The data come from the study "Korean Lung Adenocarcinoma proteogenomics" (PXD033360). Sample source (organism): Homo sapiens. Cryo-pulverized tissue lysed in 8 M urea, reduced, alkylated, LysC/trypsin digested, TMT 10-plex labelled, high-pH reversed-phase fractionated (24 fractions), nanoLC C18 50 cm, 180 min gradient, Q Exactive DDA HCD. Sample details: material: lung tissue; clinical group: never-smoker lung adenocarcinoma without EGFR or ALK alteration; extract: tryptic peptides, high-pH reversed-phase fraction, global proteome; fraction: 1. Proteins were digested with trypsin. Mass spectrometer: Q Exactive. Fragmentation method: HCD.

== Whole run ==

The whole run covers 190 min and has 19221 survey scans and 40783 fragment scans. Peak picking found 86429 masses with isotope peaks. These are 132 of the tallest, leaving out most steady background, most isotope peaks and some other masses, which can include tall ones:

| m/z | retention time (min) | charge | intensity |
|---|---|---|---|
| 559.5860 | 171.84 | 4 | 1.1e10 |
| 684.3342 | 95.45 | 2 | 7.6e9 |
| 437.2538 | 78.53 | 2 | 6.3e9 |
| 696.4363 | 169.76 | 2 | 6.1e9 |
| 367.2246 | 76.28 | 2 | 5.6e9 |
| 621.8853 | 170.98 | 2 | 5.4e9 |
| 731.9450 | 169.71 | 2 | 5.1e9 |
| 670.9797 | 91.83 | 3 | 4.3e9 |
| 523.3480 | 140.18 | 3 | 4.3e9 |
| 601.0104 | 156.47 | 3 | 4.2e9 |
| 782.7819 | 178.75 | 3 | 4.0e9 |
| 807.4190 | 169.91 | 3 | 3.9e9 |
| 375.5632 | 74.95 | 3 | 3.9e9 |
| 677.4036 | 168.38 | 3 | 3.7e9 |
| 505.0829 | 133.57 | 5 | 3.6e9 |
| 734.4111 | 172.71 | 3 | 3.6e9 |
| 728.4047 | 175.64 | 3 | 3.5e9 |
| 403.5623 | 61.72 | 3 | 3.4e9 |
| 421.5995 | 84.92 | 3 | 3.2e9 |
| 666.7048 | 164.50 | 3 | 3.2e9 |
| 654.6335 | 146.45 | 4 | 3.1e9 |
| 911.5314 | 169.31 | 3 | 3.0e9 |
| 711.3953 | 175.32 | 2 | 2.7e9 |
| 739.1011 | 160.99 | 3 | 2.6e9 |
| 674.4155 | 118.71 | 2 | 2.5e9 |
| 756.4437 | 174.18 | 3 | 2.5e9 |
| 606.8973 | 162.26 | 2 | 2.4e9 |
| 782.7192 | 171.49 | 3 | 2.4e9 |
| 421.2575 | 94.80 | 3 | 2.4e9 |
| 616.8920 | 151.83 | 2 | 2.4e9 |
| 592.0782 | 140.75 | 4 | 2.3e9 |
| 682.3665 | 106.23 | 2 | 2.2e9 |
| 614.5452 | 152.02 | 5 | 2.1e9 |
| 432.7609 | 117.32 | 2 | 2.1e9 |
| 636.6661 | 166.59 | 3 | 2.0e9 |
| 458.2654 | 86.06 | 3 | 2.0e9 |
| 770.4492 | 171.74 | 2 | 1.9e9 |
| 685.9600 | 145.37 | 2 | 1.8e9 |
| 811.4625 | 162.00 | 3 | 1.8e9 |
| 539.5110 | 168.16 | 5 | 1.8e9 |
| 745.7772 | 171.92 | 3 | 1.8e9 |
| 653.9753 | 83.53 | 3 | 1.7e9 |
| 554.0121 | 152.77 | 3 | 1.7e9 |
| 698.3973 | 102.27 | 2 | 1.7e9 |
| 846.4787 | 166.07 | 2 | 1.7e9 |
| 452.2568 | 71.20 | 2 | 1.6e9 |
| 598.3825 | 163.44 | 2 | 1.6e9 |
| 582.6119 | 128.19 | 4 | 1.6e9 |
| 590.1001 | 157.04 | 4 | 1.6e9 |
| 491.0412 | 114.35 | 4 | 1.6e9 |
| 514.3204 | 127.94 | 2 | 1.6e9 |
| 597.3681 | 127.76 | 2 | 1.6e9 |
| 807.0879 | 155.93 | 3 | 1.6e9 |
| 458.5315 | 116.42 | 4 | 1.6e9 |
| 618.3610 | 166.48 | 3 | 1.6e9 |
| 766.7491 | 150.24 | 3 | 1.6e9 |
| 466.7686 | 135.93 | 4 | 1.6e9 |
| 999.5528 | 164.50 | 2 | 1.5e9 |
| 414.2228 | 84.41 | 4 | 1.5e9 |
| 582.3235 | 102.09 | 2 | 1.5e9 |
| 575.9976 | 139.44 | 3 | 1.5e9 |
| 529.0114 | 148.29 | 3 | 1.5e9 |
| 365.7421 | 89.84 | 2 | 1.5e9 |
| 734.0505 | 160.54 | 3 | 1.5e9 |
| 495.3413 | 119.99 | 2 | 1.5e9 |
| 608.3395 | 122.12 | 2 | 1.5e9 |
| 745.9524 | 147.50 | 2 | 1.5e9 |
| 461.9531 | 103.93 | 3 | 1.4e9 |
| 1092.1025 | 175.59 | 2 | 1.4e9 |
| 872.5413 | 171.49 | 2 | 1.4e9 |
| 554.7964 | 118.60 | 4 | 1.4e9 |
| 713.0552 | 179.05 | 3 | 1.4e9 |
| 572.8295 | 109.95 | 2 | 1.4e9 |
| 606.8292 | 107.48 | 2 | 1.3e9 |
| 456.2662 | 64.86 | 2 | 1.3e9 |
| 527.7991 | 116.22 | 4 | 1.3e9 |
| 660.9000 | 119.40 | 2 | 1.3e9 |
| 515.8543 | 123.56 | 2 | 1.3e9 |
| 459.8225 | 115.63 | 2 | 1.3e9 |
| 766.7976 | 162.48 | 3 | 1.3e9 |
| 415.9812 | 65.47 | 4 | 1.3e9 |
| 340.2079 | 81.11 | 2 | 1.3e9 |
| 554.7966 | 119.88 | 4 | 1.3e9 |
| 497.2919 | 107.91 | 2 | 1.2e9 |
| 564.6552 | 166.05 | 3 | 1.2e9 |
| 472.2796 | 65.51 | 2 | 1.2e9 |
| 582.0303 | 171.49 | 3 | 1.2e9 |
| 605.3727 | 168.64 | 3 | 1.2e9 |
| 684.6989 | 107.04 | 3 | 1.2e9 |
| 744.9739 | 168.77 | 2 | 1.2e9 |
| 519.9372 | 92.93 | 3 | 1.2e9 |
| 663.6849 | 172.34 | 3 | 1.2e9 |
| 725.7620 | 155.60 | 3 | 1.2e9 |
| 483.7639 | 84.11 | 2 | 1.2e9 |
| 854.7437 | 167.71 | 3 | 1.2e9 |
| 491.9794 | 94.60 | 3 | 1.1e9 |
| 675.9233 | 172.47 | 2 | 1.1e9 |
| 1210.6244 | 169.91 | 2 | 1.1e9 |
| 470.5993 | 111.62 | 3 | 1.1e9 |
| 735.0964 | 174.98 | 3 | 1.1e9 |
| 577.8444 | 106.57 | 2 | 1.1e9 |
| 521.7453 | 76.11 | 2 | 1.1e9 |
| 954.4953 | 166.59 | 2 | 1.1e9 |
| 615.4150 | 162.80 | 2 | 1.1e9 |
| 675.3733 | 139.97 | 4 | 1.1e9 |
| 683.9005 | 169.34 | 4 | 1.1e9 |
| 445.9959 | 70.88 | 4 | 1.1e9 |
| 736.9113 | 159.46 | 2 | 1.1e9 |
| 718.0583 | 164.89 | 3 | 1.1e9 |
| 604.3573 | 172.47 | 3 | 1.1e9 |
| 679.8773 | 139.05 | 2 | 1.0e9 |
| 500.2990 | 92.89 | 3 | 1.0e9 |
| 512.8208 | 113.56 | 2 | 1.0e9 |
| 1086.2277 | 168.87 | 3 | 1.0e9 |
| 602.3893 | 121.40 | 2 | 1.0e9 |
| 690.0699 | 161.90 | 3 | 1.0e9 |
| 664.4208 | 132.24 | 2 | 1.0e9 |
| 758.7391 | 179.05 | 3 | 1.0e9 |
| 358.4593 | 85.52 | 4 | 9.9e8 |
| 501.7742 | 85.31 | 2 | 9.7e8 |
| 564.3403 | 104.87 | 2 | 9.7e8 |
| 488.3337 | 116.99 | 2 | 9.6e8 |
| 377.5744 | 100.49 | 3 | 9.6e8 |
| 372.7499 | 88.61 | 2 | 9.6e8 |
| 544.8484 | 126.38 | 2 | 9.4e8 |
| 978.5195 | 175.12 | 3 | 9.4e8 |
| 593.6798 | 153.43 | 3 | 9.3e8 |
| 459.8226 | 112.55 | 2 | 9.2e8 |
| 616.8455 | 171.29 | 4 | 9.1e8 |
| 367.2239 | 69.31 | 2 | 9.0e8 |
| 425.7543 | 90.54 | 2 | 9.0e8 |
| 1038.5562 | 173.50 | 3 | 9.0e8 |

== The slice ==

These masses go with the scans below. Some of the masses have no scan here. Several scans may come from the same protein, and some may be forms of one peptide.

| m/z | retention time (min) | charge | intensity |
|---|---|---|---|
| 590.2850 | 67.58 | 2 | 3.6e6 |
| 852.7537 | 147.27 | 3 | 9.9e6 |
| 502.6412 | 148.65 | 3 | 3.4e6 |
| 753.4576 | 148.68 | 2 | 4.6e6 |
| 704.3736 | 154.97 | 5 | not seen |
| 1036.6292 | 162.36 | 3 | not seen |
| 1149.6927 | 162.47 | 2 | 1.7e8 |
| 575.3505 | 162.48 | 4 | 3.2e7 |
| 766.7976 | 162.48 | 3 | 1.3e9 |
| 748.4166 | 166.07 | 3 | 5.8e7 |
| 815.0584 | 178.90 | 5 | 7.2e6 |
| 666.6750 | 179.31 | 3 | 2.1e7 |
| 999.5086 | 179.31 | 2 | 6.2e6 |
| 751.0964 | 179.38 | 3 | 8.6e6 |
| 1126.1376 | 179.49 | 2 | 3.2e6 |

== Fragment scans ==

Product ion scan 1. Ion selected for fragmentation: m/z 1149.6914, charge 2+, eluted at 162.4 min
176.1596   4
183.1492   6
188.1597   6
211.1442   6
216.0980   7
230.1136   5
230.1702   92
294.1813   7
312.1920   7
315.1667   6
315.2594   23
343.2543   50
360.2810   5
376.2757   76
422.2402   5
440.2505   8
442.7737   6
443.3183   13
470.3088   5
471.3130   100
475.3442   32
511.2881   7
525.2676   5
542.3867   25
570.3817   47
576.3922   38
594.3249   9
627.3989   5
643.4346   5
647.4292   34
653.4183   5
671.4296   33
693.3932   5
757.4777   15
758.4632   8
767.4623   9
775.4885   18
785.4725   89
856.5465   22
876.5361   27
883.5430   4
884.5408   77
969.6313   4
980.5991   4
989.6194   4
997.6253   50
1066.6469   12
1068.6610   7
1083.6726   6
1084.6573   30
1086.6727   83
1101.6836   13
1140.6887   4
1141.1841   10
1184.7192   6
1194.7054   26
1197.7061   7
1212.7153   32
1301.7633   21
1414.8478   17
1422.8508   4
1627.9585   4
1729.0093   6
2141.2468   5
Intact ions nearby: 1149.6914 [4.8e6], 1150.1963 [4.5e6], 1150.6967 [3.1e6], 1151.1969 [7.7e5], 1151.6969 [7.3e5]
Fragment annotation: 471.31 -> b(2) | 230.17 -> cleaved tag | 785.47 -> b(5) | 1086.67 -> y(8) | 884.54 -> b(6) | 376.28 -> y(1) | 343.25 -> b(1) | 997.63 -> b(7) | 570.38 -> b(3) | 576.39 -> y(3) | 647.43 -> y(4) | 671.43 -> b(4) | 475.34 -> y(2) | 1212.72 -> b(9) | 1084.66 -> b(8) | 876.54 -> y(6) | 1194.71 -> b(9)-H2O | 542.39 -> a(3) | 315.26 -> a(1) | 856.55 -> a(6) | 1301.76 -> y(10) | 775.49 -> y(5) | 1414.85 -> y(11) | 757.48 -> y(5)-H2O | 443.32 -> a(2) | 1066.65 -> b(8)-H2O | 1141.18 -> prec-NH3++ | 767.46 -> b(5)-H2O | 758.46 -> y(5)-NH3 | 440.25 -> internal QPLT | 1068.66 -> y(8)-H2O | 1197.71 -> y(9)-NH3 | 511.29 -> internal PLTQA | 294.18 -> internal PLT-H2O | 216.10 -> internal TN | 312.19 -> internal PLT | 1184.72 -> a(9) | 211.14 -> internal PL | 315.17 -> internal VTN | 183.15 -> internal PL-CO | 1729.01 -> y(14) | 230.11 -> internal TQ | 653.42 -> b(4)-H2O | 643.43 -> a(4) | 1627.96 -> y(13) | 989.62 -> y(7) | 1422.85 -> b(11) | 969.63 -> a(7) | 980.60 -> b(7)-NH3 | 1140.69 -> prec-H2O++
Rank 1: [TMT6plex]-LQVTNVLSQPLTQATVK[TMT6plex]
Confidence in the match: very strong, 99%
Lower-ranked matches: none

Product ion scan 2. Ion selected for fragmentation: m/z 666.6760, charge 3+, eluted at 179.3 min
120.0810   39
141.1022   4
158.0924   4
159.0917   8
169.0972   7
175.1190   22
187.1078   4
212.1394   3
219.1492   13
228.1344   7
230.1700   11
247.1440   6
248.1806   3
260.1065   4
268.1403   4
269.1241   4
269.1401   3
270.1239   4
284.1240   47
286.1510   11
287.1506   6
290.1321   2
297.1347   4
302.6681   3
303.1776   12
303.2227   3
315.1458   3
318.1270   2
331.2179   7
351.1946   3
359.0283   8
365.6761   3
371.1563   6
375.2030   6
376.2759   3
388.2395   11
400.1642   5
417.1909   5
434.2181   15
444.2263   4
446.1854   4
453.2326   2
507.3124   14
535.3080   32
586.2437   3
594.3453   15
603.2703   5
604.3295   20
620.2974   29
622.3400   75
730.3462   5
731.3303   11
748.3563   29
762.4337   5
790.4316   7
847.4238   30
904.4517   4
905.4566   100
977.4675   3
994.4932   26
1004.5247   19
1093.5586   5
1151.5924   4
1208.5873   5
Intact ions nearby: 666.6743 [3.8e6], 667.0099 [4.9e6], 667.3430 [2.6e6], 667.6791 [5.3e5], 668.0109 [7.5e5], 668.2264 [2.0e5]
Fragment annotation: 905.46 -> b(7) | 622.34 -> b(4) | 284.12 -> internal PAD | 120.08 -> imm F | 535.31 -> b(3) | 847.42 -> y(6) | 748.36 -> y(5) | 620.30 -> y(4) | 994.49 -> y(7) | 175.12 -> y(1) | 604.33 -> b(4)-H2O | 1004.52 -> b(8) | 594.35 -> a(4) | 434.22 -> y(3) | 507.31 -> a(3) | 219.15 -> internal VF-CO | 303.18 -> y(2) | 388.24 -> b(2) | 230.17 -> cleaved tag | 286.15 -> y(2)-NH3 | 731.33 -> y(5)-NH3 | 159.09 -> imm W | 790.43 -> b(6) | 169.10 -> internal PA | 228.13 -> internal VQ | 331.22 -> b(1) | 375.20 -> internal FVQ | 371.16 -> internal SPAD | 247.14 -> internal VF | 287.15 -> internal QW-CO | 1093.56 -> y(8) | 417.19 -> y(3)-NH3 | 1208.59 -> y(9) | 603.27 -> y(4)-NH3 | 762.43 -> a(6) | 446.19 -> internal QWM | 141.10 -> internal PA-CO | 158.09 -> y(1)-NH3 | 260.11 -> internal MQ | 1151.59 -> b(9) | 303.22 -> a(1) | 977.47 -> y(7)-NH3 | 315.15 -> internal QW | 290.13 -> internal WM-CO | 318.13 -> internal WM
Rank 1: [TMT6plex]-TGFSPADVFVQWMQR
Confidence in the match: very strong, 99%
Lower-ranked matches: none

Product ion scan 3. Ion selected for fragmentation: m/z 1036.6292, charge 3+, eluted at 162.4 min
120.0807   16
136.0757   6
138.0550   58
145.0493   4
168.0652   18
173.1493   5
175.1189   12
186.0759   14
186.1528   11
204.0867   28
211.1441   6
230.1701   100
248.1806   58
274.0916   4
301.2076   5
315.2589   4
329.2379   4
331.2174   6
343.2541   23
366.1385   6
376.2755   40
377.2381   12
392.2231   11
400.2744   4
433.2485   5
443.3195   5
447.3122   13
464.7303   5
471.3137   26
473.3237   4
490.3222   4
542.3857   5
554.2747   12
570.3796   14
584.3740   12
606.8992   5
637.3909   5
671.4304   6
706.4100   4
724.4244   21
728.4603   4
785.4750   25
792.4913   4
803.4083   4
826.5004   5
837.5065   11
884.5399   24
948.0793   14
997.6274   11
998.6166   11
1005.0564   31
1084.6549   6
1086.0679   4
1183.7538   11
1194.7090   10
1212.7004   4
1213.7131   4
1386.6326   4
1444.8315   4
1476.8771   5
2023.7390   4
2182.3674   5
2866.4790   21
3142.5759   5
Fragment annotation: 230.17 -> cleaved tag | 376.28 -> y(1) | 471.31 -> b(2) | 785.48 -> b(5) | 884.54 -> b(6) | 343.25 -> b(1) | 570.38 -> b(3) | 447.31 -> y(2) | 584.37 -> y(3) | 997.63 -> b(7) | 1183.75 -> y(6) | 1194.71 -> b(9)-H2O | 671.43 -> b(4) | 1084.65 -> b(8) | 826.50 -> y(5) | 542.39 -> a(3) | 443.32 -> a(2) | 1213.71 -> b(9) iso1 | 1212.70 -> b(9) | 315.26 -> a(1)
Rank 1: [TMT6plex]-LQVTNVLSQPLTQATVK[TMT6plex]LEHAK[TMT6plex] with an M+2 precursor
Confidence in the match: strong, 90%
Lower-ranked matches: [TMT6plex]-LQVTNVLSQPLTQ[Deamidated]ATVK[TMT6plex]LEHAK[TMT6plex] with an M+1 precursor (very weak, 10%)

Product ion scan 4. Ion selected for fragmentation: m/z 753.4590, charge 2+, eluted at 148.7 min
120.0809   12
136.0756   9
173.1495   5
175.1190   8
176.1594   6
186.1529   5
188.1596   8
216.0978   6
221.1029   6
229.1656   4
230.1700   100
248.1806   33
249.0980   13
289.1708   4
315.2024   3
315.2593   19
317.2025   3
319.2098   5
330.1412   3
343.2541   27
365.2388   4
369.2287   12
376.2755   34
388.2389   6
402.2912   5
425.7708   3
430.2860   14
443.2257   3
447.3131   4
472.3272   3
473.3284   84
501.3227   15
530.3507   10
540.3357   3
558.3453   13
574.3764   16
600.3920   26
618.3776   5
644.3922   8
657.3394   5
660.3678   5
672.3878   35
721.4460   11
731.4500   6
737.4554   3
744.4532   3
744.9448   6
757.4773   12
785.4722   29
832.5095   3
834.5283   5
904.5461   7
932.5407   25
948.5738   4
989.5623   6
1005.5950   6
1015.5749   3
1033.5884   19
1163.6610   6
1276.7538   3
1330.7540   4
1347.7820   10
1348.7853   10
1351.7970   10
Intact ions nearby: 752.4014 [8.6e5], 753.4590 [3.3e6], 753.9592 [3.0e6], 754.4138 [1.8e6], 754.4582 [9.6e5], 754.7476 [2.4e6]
Fragment annotation: 230.17 -> cleaved tag | 473.33 -> y(2) | 672.39 -> b(4) | 376.28 -> y(1) | 785.47 -> b(5) | 343.25 -> b(1) | 932.54 -> b(6) | 315.26 -> a(1) | 1033.59 -> b(7) | 574.38 -> y(3) | 430.29 -> b(2) | 558.35 -> b(3) | 757.48 -> a(5) | 120.08 -> imm F | 721.45 -> y(4) | 530.35 -> a(3) | 644.39 -> a(4) | 904.55 -> a(6) | 216.10 -> internal SQ | 1163.66 -> y(8) | 744.94 -> prec-NH3++ | 1005.60 -> a(7) | 834.53 -> y(5) | 402.29 -> a(2) | 948.57 -> y(6) | 443.23 -> internal SQNL | 1015.57 -> b(7)-H2O | 330.14 -> internal SQN | 744.45 -> prec-H2O++ | 540.34 -> b(3)-H2O
Rank 1: [TMT6plex]-LSQNLFTPK[TMT6plex]
Confidence in the match: very strong, 99%
Lower-ranked matches: none

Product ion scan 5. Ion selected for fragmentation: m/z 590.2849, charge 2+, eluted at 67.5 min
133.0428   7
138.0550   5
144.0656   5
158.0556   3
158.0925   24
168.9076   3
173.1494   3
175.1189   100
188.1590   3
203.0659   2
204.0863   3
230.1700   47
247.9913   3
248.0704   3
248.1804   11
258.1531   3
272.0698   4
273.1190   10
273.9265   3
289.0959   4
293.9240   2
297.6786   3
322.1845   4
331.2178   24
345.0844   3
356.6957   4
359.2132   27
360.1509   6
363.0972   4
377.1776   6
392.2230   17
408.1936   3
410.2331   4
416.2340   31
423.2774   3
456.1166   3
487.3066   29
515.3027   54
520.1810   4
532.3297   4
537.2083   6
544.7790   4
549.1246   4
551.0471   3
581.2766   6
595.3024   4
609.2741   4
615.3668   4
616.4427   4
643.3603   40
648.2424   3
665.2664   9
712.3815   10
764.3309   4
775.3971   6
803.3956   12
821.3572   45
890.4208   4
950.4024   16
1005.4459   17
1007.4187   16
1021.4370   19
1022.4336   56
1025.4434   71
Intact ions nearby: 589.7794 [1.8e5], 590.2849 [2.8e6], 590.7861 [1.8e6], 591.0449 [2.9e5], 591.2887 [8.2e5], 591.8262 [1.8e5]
Fragment annotation: 175.12 -> y(1) | 515.30 -> b(3) | 230.17 -> cleaved tag | 821.36 -> y(7) | 643.36 -> b(4) | 416.23 -> b(2) | 487.31 -> a(3) | 359.21 -> b(1) | 331.22 -> a(1) | 158.09 -> y(1)-NH3 | 1005.45 -> b(7) | 803.40 -> b(5) | 273.12 -> y(2)-NH3 | 665.27 -> y(5) | 133.04 -> imm C(cam) | 581.28 -> prec-H2O++ | 377.18 -> y(3) | 537.21 -> y(4) | 775.40 -> a(5) | 360.15 -> y(3)-NH3 | 520.18 -> y(4)-NH3 | 890.42 -> b(6) | 615.37 -> a(4) | 363.10 -> internal C[Carbamidomethyl]SD | 764.33 -> y(6) | 289.10 -> internal QC[Carbamidomethyl] | 248.07 -> internal C[Carbamidomethyl]S | 648.24 -> y(5)-NH3 | 345.08 -> internal C[Carbamidomethyl]SD-H2O | 203.07 -> internal SD
Rank 1: [TMT6plex]-EGVQC[Carbamidomethyl]SDR
Confidence in the match: very strong, 99%
Lower-ranked matches: none

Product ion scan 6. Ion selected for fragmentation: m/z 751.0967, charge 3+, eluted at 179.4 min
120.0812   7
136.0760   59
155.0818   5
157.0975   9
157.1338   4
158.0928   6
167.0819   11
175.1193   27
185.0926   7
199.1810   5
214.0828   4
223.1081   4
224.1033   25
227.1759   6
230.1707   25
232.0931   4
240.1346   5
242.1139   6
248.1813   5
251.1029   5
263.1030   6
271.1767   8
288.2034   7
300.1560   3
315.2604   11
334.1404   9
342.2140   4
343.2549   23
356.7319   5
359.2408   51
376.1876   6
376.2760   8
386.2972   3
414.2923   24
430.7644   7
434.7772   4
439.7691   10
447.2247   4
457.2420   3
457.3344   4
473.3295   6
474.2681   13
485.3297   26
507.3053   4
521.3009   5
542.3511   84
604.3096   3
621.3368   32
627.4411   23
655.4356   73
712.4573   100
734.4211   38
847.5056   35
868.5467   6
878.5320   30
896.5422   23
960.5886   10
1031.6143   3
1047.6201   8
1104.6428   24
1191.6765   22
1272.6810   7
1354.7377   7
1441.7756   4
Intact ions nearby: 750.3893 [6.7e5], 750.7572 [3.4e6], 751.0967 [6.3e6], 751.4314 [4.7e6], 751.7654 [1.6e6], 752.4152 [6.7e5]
Fragment annotation: 712.46 -> b(6) | 542.35 -> b(4) | 655.44 -> b(5) | 136.08 -> imm Y | 359.24 -> y(3) | 734.42 -> y(6) | 847.51 -> y(7) | 621.34 -> y(5) | 878.53 -> b(8)-H2O | 175.12 -> y(1) | 485.33 -> b(3) | 230.17 -> cleaved tag | 224.10 -> internal GPS-H2O | 1104.64 -> y(10) | 414.29 -> b(2) | 896.54 -> b(8) | 343.25 -> b(1) | 627.44 -> a(5) | 1191.68 -> y(11) | 474.27 -> y(4) | 167.08 -> internal PS-H2O | 315.26 -> a(1) | 960.59 -> y(8) | 334.14 -> internal FDA | 157.10 -> internal PS-CO | 1047.62 -> y(9) | 271.18 -> y(2)-NH3 | 1272.68 -> b(12)-H2O | 1354.74 -> y(12) | 288.20 -> y(2) | 185.09 -> internal PS | 120.08 -> imm F | 158.09 -> y(1)-NH3 | 263.10 -> internal FD | 242.11 -> internal GPS | 868.55 -> a(8) | 227.18 -> internal LL | 376.19 -> internal LFD | 155.08 -> internal GP | 251.10 -> internal SY | 199.18 -> internal LL-CO | 223.11 -> internal SY-CO | 214.08 -> internal SGS-H2O | 232.09 -> internal SGS | 1441.78 -> y(13) | 457.33 -> a(3) | 342.21 -> y(3)-NH3 | 447.22 -> internal LFDA | 300.16 -> internal DAL | 457.24 -> y(4)-NH3 | 604.31 -> y(5)-NH3 | 386.30 -> a(2)
Rank 1: [TMT6plex]-IAAGLGPSYSGSLLLFDALR with an M+1 precursor
Confidence in the match: very strong, 99%
Lower-ranked matches: none

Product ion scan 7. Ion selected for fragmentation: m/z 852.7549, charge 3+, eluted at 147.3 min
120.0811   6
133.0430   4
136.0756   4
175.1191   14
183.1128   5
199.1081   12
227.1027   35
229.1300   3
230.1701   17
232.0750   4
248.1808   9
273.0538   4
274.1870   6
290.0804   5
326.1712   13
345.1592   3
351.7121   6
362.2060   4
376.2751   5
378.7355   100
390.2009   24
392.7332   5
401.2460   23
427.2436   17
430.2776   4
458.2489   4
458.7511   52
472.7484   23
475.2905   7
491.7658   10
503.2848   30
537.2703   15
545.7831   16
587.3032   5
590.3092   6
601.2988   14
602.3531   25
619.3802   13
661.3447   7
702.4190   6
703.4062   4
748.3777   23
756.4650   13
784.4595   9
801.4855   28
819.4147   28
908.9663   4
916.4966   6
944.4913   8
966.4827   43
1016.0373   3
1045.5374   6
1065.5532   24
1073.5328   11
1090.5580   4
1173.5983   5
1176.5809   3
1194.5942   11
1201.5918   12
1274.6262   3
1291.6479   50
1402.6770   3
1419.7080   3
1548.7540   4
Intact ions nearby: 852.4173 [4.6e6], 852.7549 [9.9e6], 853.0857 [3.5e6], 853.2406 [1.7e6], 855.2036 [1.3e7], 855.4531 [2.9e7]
Fragment annotation: 1291.65 -> y(12) | 966.48 -> y(9) | 503.28 -> b(2) | 819.41 -> y(8) | 602.35 -> b(3) | 1065.55 -> y(10) | 390.20 -> b(1) | 748.38 -> y(7) | 230.17 -> cleaved tag | 175.12 -> y(1) | 326.17 -> internal PEV | 1201.59 -> b(8)-CH4SO | 1073.53 -> b(7)-CH4SO | 1194.59 -> y(11) | 784.46 -> b(5)-CH4SO | 944.49 -> b(6)-CH4SO | 475.29 -> a(2) | 661.34 -> y(6) | 120.08 -> imm F | 590.31 -> y(5) | 1548.75 -> y(14) | 362.21 -> a(1) | 430.28 -> y(4) | 133.04 -> imm C(cam) | 1402.68 -> y(13)-NH3 | 1274.63 -> y(12)-NH3 | 229.13 -> y(2)-NH3 | 345.16 -> internal C[Carbamidomethyl]AL | 1419.71 -> y(13) | 1176.58 -> y(11)-H2O
Rank 1: [TMT6plex]-C[Carbamidomethyl]IVM[Oxidation]VC[Carbamidomethyl]EQPEVFASAC[Carbamidomethyl]ALAR
Confidence in the match: strong, 90%
Lower-ranked matches: none

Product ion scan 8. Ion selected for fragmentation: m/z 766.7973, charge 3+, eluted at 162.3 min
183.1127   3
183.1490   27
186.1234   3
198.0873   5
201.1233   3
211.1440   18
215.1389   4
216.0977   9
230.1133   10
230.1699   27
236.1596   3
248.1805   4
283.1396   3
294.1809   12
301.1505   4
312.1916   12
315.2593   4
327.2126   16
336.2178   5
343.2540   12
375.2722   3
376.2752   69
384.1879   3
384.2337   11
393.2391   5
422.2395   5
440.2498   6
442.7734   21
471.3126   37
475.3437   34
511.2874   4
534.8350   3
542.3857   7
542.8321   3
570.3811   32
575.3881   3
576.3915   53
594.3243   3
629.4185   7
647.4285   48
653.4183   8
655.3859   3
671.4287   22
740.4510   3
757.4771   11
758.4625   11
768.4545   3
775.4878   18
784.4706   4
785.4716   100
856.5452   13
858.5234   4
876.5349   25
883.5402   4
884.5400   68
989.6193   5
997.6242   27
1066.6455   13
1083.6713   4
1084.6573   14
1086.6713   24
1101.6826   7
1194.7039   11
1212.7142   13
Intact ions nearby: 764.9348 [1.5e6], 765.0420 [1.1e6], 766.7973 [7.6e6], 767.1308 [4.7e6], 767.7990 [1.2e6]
The same neutral mass as scan 1, in a different charge state and at about the same time. Shared peaks include scan 1's y(1), y(2), y(3), y(4), y(5), y(6), y(7) and y(8).
Fragment annotation: 785.47 -> b(5) | 376.28 -> y(1) | 884.54 -> b(6) | 576.39 -> y(3) | 647.43 -> y(4) | 471.31 -> b(2) | 475.34 -> y(2) | 570.38 -> b(3) | 183.15 -> internal PL-CO | 230.17 -> cleaved tag | 997.62 -> b(7) | 876.53 -> y(6) | 1086.67 -> y(8) | 671.43 -> b(4) | 775.49 -> y(5) | 211.14 -> internal PL | 1084.66 -> b(8) | 856.55 -> a(6) | 1066.65 -> b(8)-H2O | 1212.71 -> b(9) | 294.18 -> internal PLT-H2O | 343.25 -> b(1) | 312.19 -> internal PLT | 1194.70 -> b(9)-H2O | 757.48 -> y(5)-H2O | 758.46 -> y(5)-NH3 | 230.11 -> internal TQ | 216.10 -> internal TN | 653.42 -> b(4)-H2O | 542.39 -> a(3) | 629.42 -> y(4)-H2O | 440.25 -> internal QPLT | 989.62 -> y(7) | 198.09 -> internal TN-H2O | 301.15 -> internal TQA | 315.26 -> a(1) | 511.29 -> internal PLTQA | 858.52 -> y(6)-H2O | 215.14 -> internal LT | 201.12 -> internal VT | 534.84 -> y(8)-H2O++ | 283.14 -> internal TQA-H2O | 183.11 -> internal VT-H2O
Rank 1: [TMT6plex]-LQVTNVLSQPLTQATVK[TMT6plex]
Confidence in the match: very strong, 99%
Lower-ranked matches: none

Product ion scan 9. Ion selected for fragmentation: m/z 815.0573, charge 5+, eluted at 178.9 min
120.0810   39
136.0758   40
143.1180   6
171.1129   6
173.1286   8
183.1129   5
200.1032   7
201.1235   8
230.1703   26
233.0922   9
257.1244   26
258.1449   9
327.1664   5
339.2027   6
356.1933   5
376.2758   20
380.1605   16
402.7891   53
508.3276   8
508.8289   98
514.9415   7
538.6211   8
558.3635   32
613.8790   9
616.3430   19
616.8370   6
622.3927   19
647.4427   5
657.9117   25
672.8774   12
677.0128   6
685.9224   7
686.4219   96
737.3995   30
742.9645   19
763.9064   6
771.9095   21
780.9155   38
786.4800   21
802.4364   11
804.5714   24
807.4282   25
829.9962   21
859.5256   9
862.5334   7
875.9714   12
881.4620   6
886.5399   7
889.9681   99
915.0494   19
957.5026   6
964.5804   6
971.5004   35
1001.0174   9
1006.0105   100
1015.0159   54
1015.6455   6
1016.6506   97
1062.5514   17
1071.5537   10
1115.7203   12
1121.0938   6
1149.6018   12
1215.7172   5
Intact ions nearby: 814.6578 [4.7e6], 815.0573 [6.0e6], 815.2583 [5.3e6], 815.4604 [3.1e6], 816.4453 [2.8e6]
Fragment annotation: 1006.01 -> b(16)-H2O++ | 889.97 -> b(14)++ | 508.83 -> y(5)++ | 1016.65 -> y(5) | 686.42 -> y(9)++ | 1015.02 -> b(16)++ | 402.79 -> y(3)++ | 136.08 -> imm Y | 120.08 -> imm F | 780.92 -> b(12)++ | 971.50 -> b(15)++ | 558.36 -> y(6)++ | 737.40 -> b(11)++ | 230.17 -> cleaved tag | 257.12 -> internal GAQ | 807.43 -> b(13)-H2O++ | 657.91 -> y(8)++ | 804.57 -> y(3) | 771.91 -> b(12)-H2O++ | 830.00 -> y(12)++ | 786.48 -> y(11)++ | 376.28 -> y(1) | 742.96 -> y(10)++ | 915.05 -> y(14)++ | 622.39 -> y(7)++ | 1062.55 -> b(17)-H2O++ | 1115.72 -> y(6) | 672.88 -> b(10)++ | 1149.60 -> b(19)++ | 1071.55 -> b(17)++ | 258.14 -> internal GLS | 613.88 -> y(7)-NH3++ | 201.12 -> internal SL | 173.13 -> internal SL-CO | 200.10 -> internal AQ | 886.54 -> y(13)++ | 143.12 -> internal GL-CO | 1121.09 -> b(18)++ | 964.58 -> y(15)++ | 881.46 -> b(14)-NH3++ | 171.11 -> internal GL | 356.19 -> internal GAQV | 183.11 -> internal SL-H2O
Rank 1: [TMT6plex]-ASLDRPFTNLESAFYSIVGLSSLGAQVPDAK[TMT6plex]K[TMT6plex] with an M+2 precursor
Confidence in the match: very strong, 99%
Lower-ranked matches: none

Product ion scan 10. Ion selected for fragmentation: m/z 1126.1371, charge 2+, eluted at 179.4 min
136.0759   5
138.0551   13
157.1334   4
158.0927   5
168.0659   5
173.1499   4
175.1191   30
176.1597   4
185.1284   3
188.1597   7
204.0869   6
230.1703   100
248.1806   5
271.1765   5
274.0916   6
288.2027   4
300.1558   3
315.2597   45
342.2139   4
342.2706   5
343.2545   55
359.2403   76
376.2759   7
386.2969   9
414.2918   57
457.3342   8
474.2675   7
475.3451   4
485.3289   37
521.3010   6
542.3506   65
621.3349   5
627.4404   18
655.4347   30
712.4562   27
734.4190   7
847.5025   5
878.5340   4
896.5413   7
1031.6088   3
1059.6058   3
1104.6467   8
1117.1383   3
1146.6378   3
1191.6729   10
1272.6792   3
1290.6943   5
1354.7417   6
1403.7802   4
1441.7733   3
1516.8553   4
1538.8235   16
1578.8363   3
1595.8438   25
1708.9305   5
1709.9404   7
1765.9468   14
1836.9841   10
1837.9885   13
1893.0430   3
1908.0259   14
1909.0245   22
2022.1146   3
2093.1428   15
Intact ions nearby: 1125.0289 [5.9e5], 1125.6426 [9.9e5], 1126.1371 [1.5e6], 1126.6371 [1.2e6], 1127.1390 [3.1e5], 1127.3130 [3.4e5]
Fragment annotation: 230.17 -> cleaved tag | 359.24 -> y(3) | 542.35 -> b(4) | 414.29 -> b(2) | 343.25 -> b(1) | 315.26 -> a(1) | 485.33 -> b(3) | 655.43 -> b(5) | 175.12 -> y(1) | 712.46 -> b(6) | 1595.84 -> y(15) | 1909.02 -> y(19) iso1 | 627.44 -> a(5) | 1538.82 -> y(14) | 1908.03 -> y(19) | 1765.95 -> y(17) | 1837.99 -> y(18) iso1 | 1836.98 -> y(18) | 1191.67 -> y(11) | 386.30 -> a(2) | 457.33 -> a(3) | 1104.65 -> y(10) | 734.42 -> y(6) | 474.27 -> y(4) | 1709.94 -> y(16) iso1 | 896.54 -> b(8) | 1354.74 -> y(12) | 1708.93 -> y(16) | 621.33 -> y(5) | 1290.69 -> b(12) | 847.50 -> y(7) | 158.09 -> y(1)-NH3 | 271.18 -> y(2)-NH3 | 136.08 -> imm Y | 878.53 -> b(8)-H2O | 342.21 -> y(3)-NH3 | 1403.78 -> b(13) | 157.13 -> internal AL-CO | 1516.86 -> b(14) | 288.20 -> y(2) | 1059.61 -> b(9) | 1272.68 -> b(12)-H2O | 1441.77 -> y(13) | 1031.61 -> a(9) | 300.16 -> internal DAL | 1146.64 -> b(10) | 185.13 -> internal AL
Rank 1: [TMT6plex]-IAAGLGPSYSGSLLLFDALR with an M+1 precursor
Confidence in the match: very strong, 99%
Lower-ranked matches: none

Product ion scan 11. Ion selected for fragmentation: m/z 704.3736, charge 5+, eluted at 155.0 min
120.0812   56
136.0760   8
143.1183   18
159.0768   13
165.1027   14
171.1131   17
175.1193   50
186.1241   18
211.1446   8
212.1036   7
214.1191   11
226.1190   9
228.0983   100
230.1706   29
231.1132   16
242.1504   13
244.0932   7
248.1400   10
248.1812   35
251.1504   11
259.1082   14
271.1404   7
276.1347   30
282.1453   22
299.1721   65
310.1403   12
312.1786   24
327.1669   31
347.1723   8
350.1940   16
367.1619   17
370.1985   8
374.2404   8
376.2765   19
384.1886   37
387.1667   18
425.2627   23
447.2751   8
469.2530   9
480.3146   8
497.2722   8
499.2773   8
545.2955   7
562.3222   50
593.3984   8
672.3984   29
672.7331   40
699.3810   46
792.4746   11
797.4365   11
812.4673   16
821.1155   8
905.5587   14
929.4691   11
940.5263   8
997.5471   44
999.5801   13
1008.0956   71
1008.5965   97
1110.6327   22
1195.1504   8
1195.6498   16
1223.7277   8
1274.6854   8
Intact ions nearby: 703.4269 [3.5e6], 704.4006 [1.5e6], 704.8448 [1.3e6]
Fragment annotation: 228.10 -> b(2) | 1008.60 -> y(17)++ iso1 | 1008.10 -> y(17)++ | 299.17 -> a(3) | 120.08 -> imm F | 562.32 -> y(4) | 175.12 -> y(1) | 699.38 -> y(5) | 997.55 -> y(8) | 672.73 -> y(17)+++ iso1 | 384.19 -> b(4) | 327.17 -> b(3) | 276.13 -> internal QF | 672.40 -> y(17)+++ | 312.18 -> y(2) | 425.26 -> y(3) | 1110.63 -> y(9) | 143.12 -> internal GL-CO | 186.12 -> internal NV-CO | 171.11 -> internal GL | 367.16 -> b(4)-NH3 | 812.47 -> y(6) | 350.19 -> y(5)++ | 1195.65 -> y(21)++ iso1 | 159.08 -> internal AS | 999.58 -> y(17)-NH3++ | 242.15 -> internal LQ | 310.14 -> b(3)-NH3 | 251.15 -> internal LH | 214.12 -> internal NV | 248.14 -> internal QF-CO | 469.25 -> internal PQSR | 226.12 -> internal PQ | 940.53 -> y(7) | 1195.15 -> y(21)++ | 497.27 -> b(5) | 499.28 -> y(8)++ | 211.14 -> internal PL | 347.17 -> internal FQA | 545.30 -> y(4)-NH3 | 244.09 -> internal AGD | 271.14 -> internal NVG
Rank 1: [Acetyl]-ANVGLQFQASAGDSDPQSRPLLLLGQLHHLHR
Confidence in the match: very strong, 99%
Lower-ranked matches: none

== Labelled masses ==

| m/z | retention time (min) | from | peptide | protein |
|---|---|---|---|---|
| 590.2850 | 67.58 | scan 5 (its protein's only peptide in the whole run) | [TMT6plex]-EGVQC[Carbamidomethyl]SDR | ADAM17 (rests on one peptide) |
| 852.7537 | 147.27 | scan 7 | [TMT6plex]-C[Carbamidomethyl]IVM[Oxidation]VC[Carbamidomethyl]EQPEVFASAC[Carbamidomethyl]ALAR | NPEPL1 |
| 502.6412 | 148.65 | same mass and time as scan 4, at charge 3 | [TMT6plex]-LSQNLFTPK[TMT6plex] | RPN2 |
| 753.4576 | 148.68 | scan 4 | [TMT6plex]-LSQNLFTPK[TMT6plex] | RPN2 |
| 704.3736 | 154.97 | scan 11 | [Acetyl]-ANVGLQFQASAGDSDPQSRPLLLLGQLHHLHR | NPEPL1 |
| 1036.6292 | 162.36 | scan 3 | [TMT6plex]-LQVTNVLSQPLTQATVK[TMT6plex]LEHAK[TMT6plex] with an M+2 precursor | RPN2 |
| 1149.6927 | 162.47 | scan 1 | [TMT6plex]-LQVTNVLSQPLTQATVK[TMT6plex] | RPN2 |
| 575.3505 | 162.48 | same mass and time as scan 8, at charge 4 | [TMT6plex]-LQVTNVLSQPLTQATVK[TMT6plex] | RPN2 |
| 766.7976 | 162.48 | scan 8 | [TMT6plex]-LQVTNVLSQPLTQATVK[TMT6plex] | RPN2 |
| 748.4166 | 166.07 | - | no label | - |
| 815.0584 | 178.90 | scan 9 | [TMT6plex]-ASLDRPFTNLESAFYSIVGLSSLGAQVPDAK[TMT6plex]K[TMT6plex] with an M+2 precursor | RPN2 |
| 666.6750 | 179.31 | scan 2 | [TMT6plex]-TGFSPADVFVQWMQR | IGHM (or a close relative) |
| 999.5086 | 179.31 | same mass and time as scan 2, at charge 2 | [TMT6plex]-TGFSPADVFVQWMQR | IGHM (or a close relative) |
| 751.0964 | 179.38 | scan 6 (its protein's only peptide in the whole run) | [TMT6plex]-IAAGLGPSYSGSLLLFDALR with an M+1 precursor | MOCS3 (rests on one peptide) |
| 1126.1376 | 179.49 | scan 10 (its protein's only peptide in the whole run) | [TMT6plex]-IAAGLGPSYSGSLLLFDALR with an M+1 precursor | MOCS3 (rests on one peptide) |

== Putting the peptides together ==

- Scans 1, 3, 4, 8 and 9: 4 peptides of Dolichyl-diphosphooligosaccharide--protein glycosyltransferase subunit 2 (RPN2, P04844). These scans cover residues 39-70, 290-311 and 515-523 of its 631 residues.
- Scans 7 and 11: 2 peptides of Probable aminopeptidase NPEPL1 (NPEPL1, Q8NDH3). These scans cover residues 2-33 and 110-129 of its 523 residues.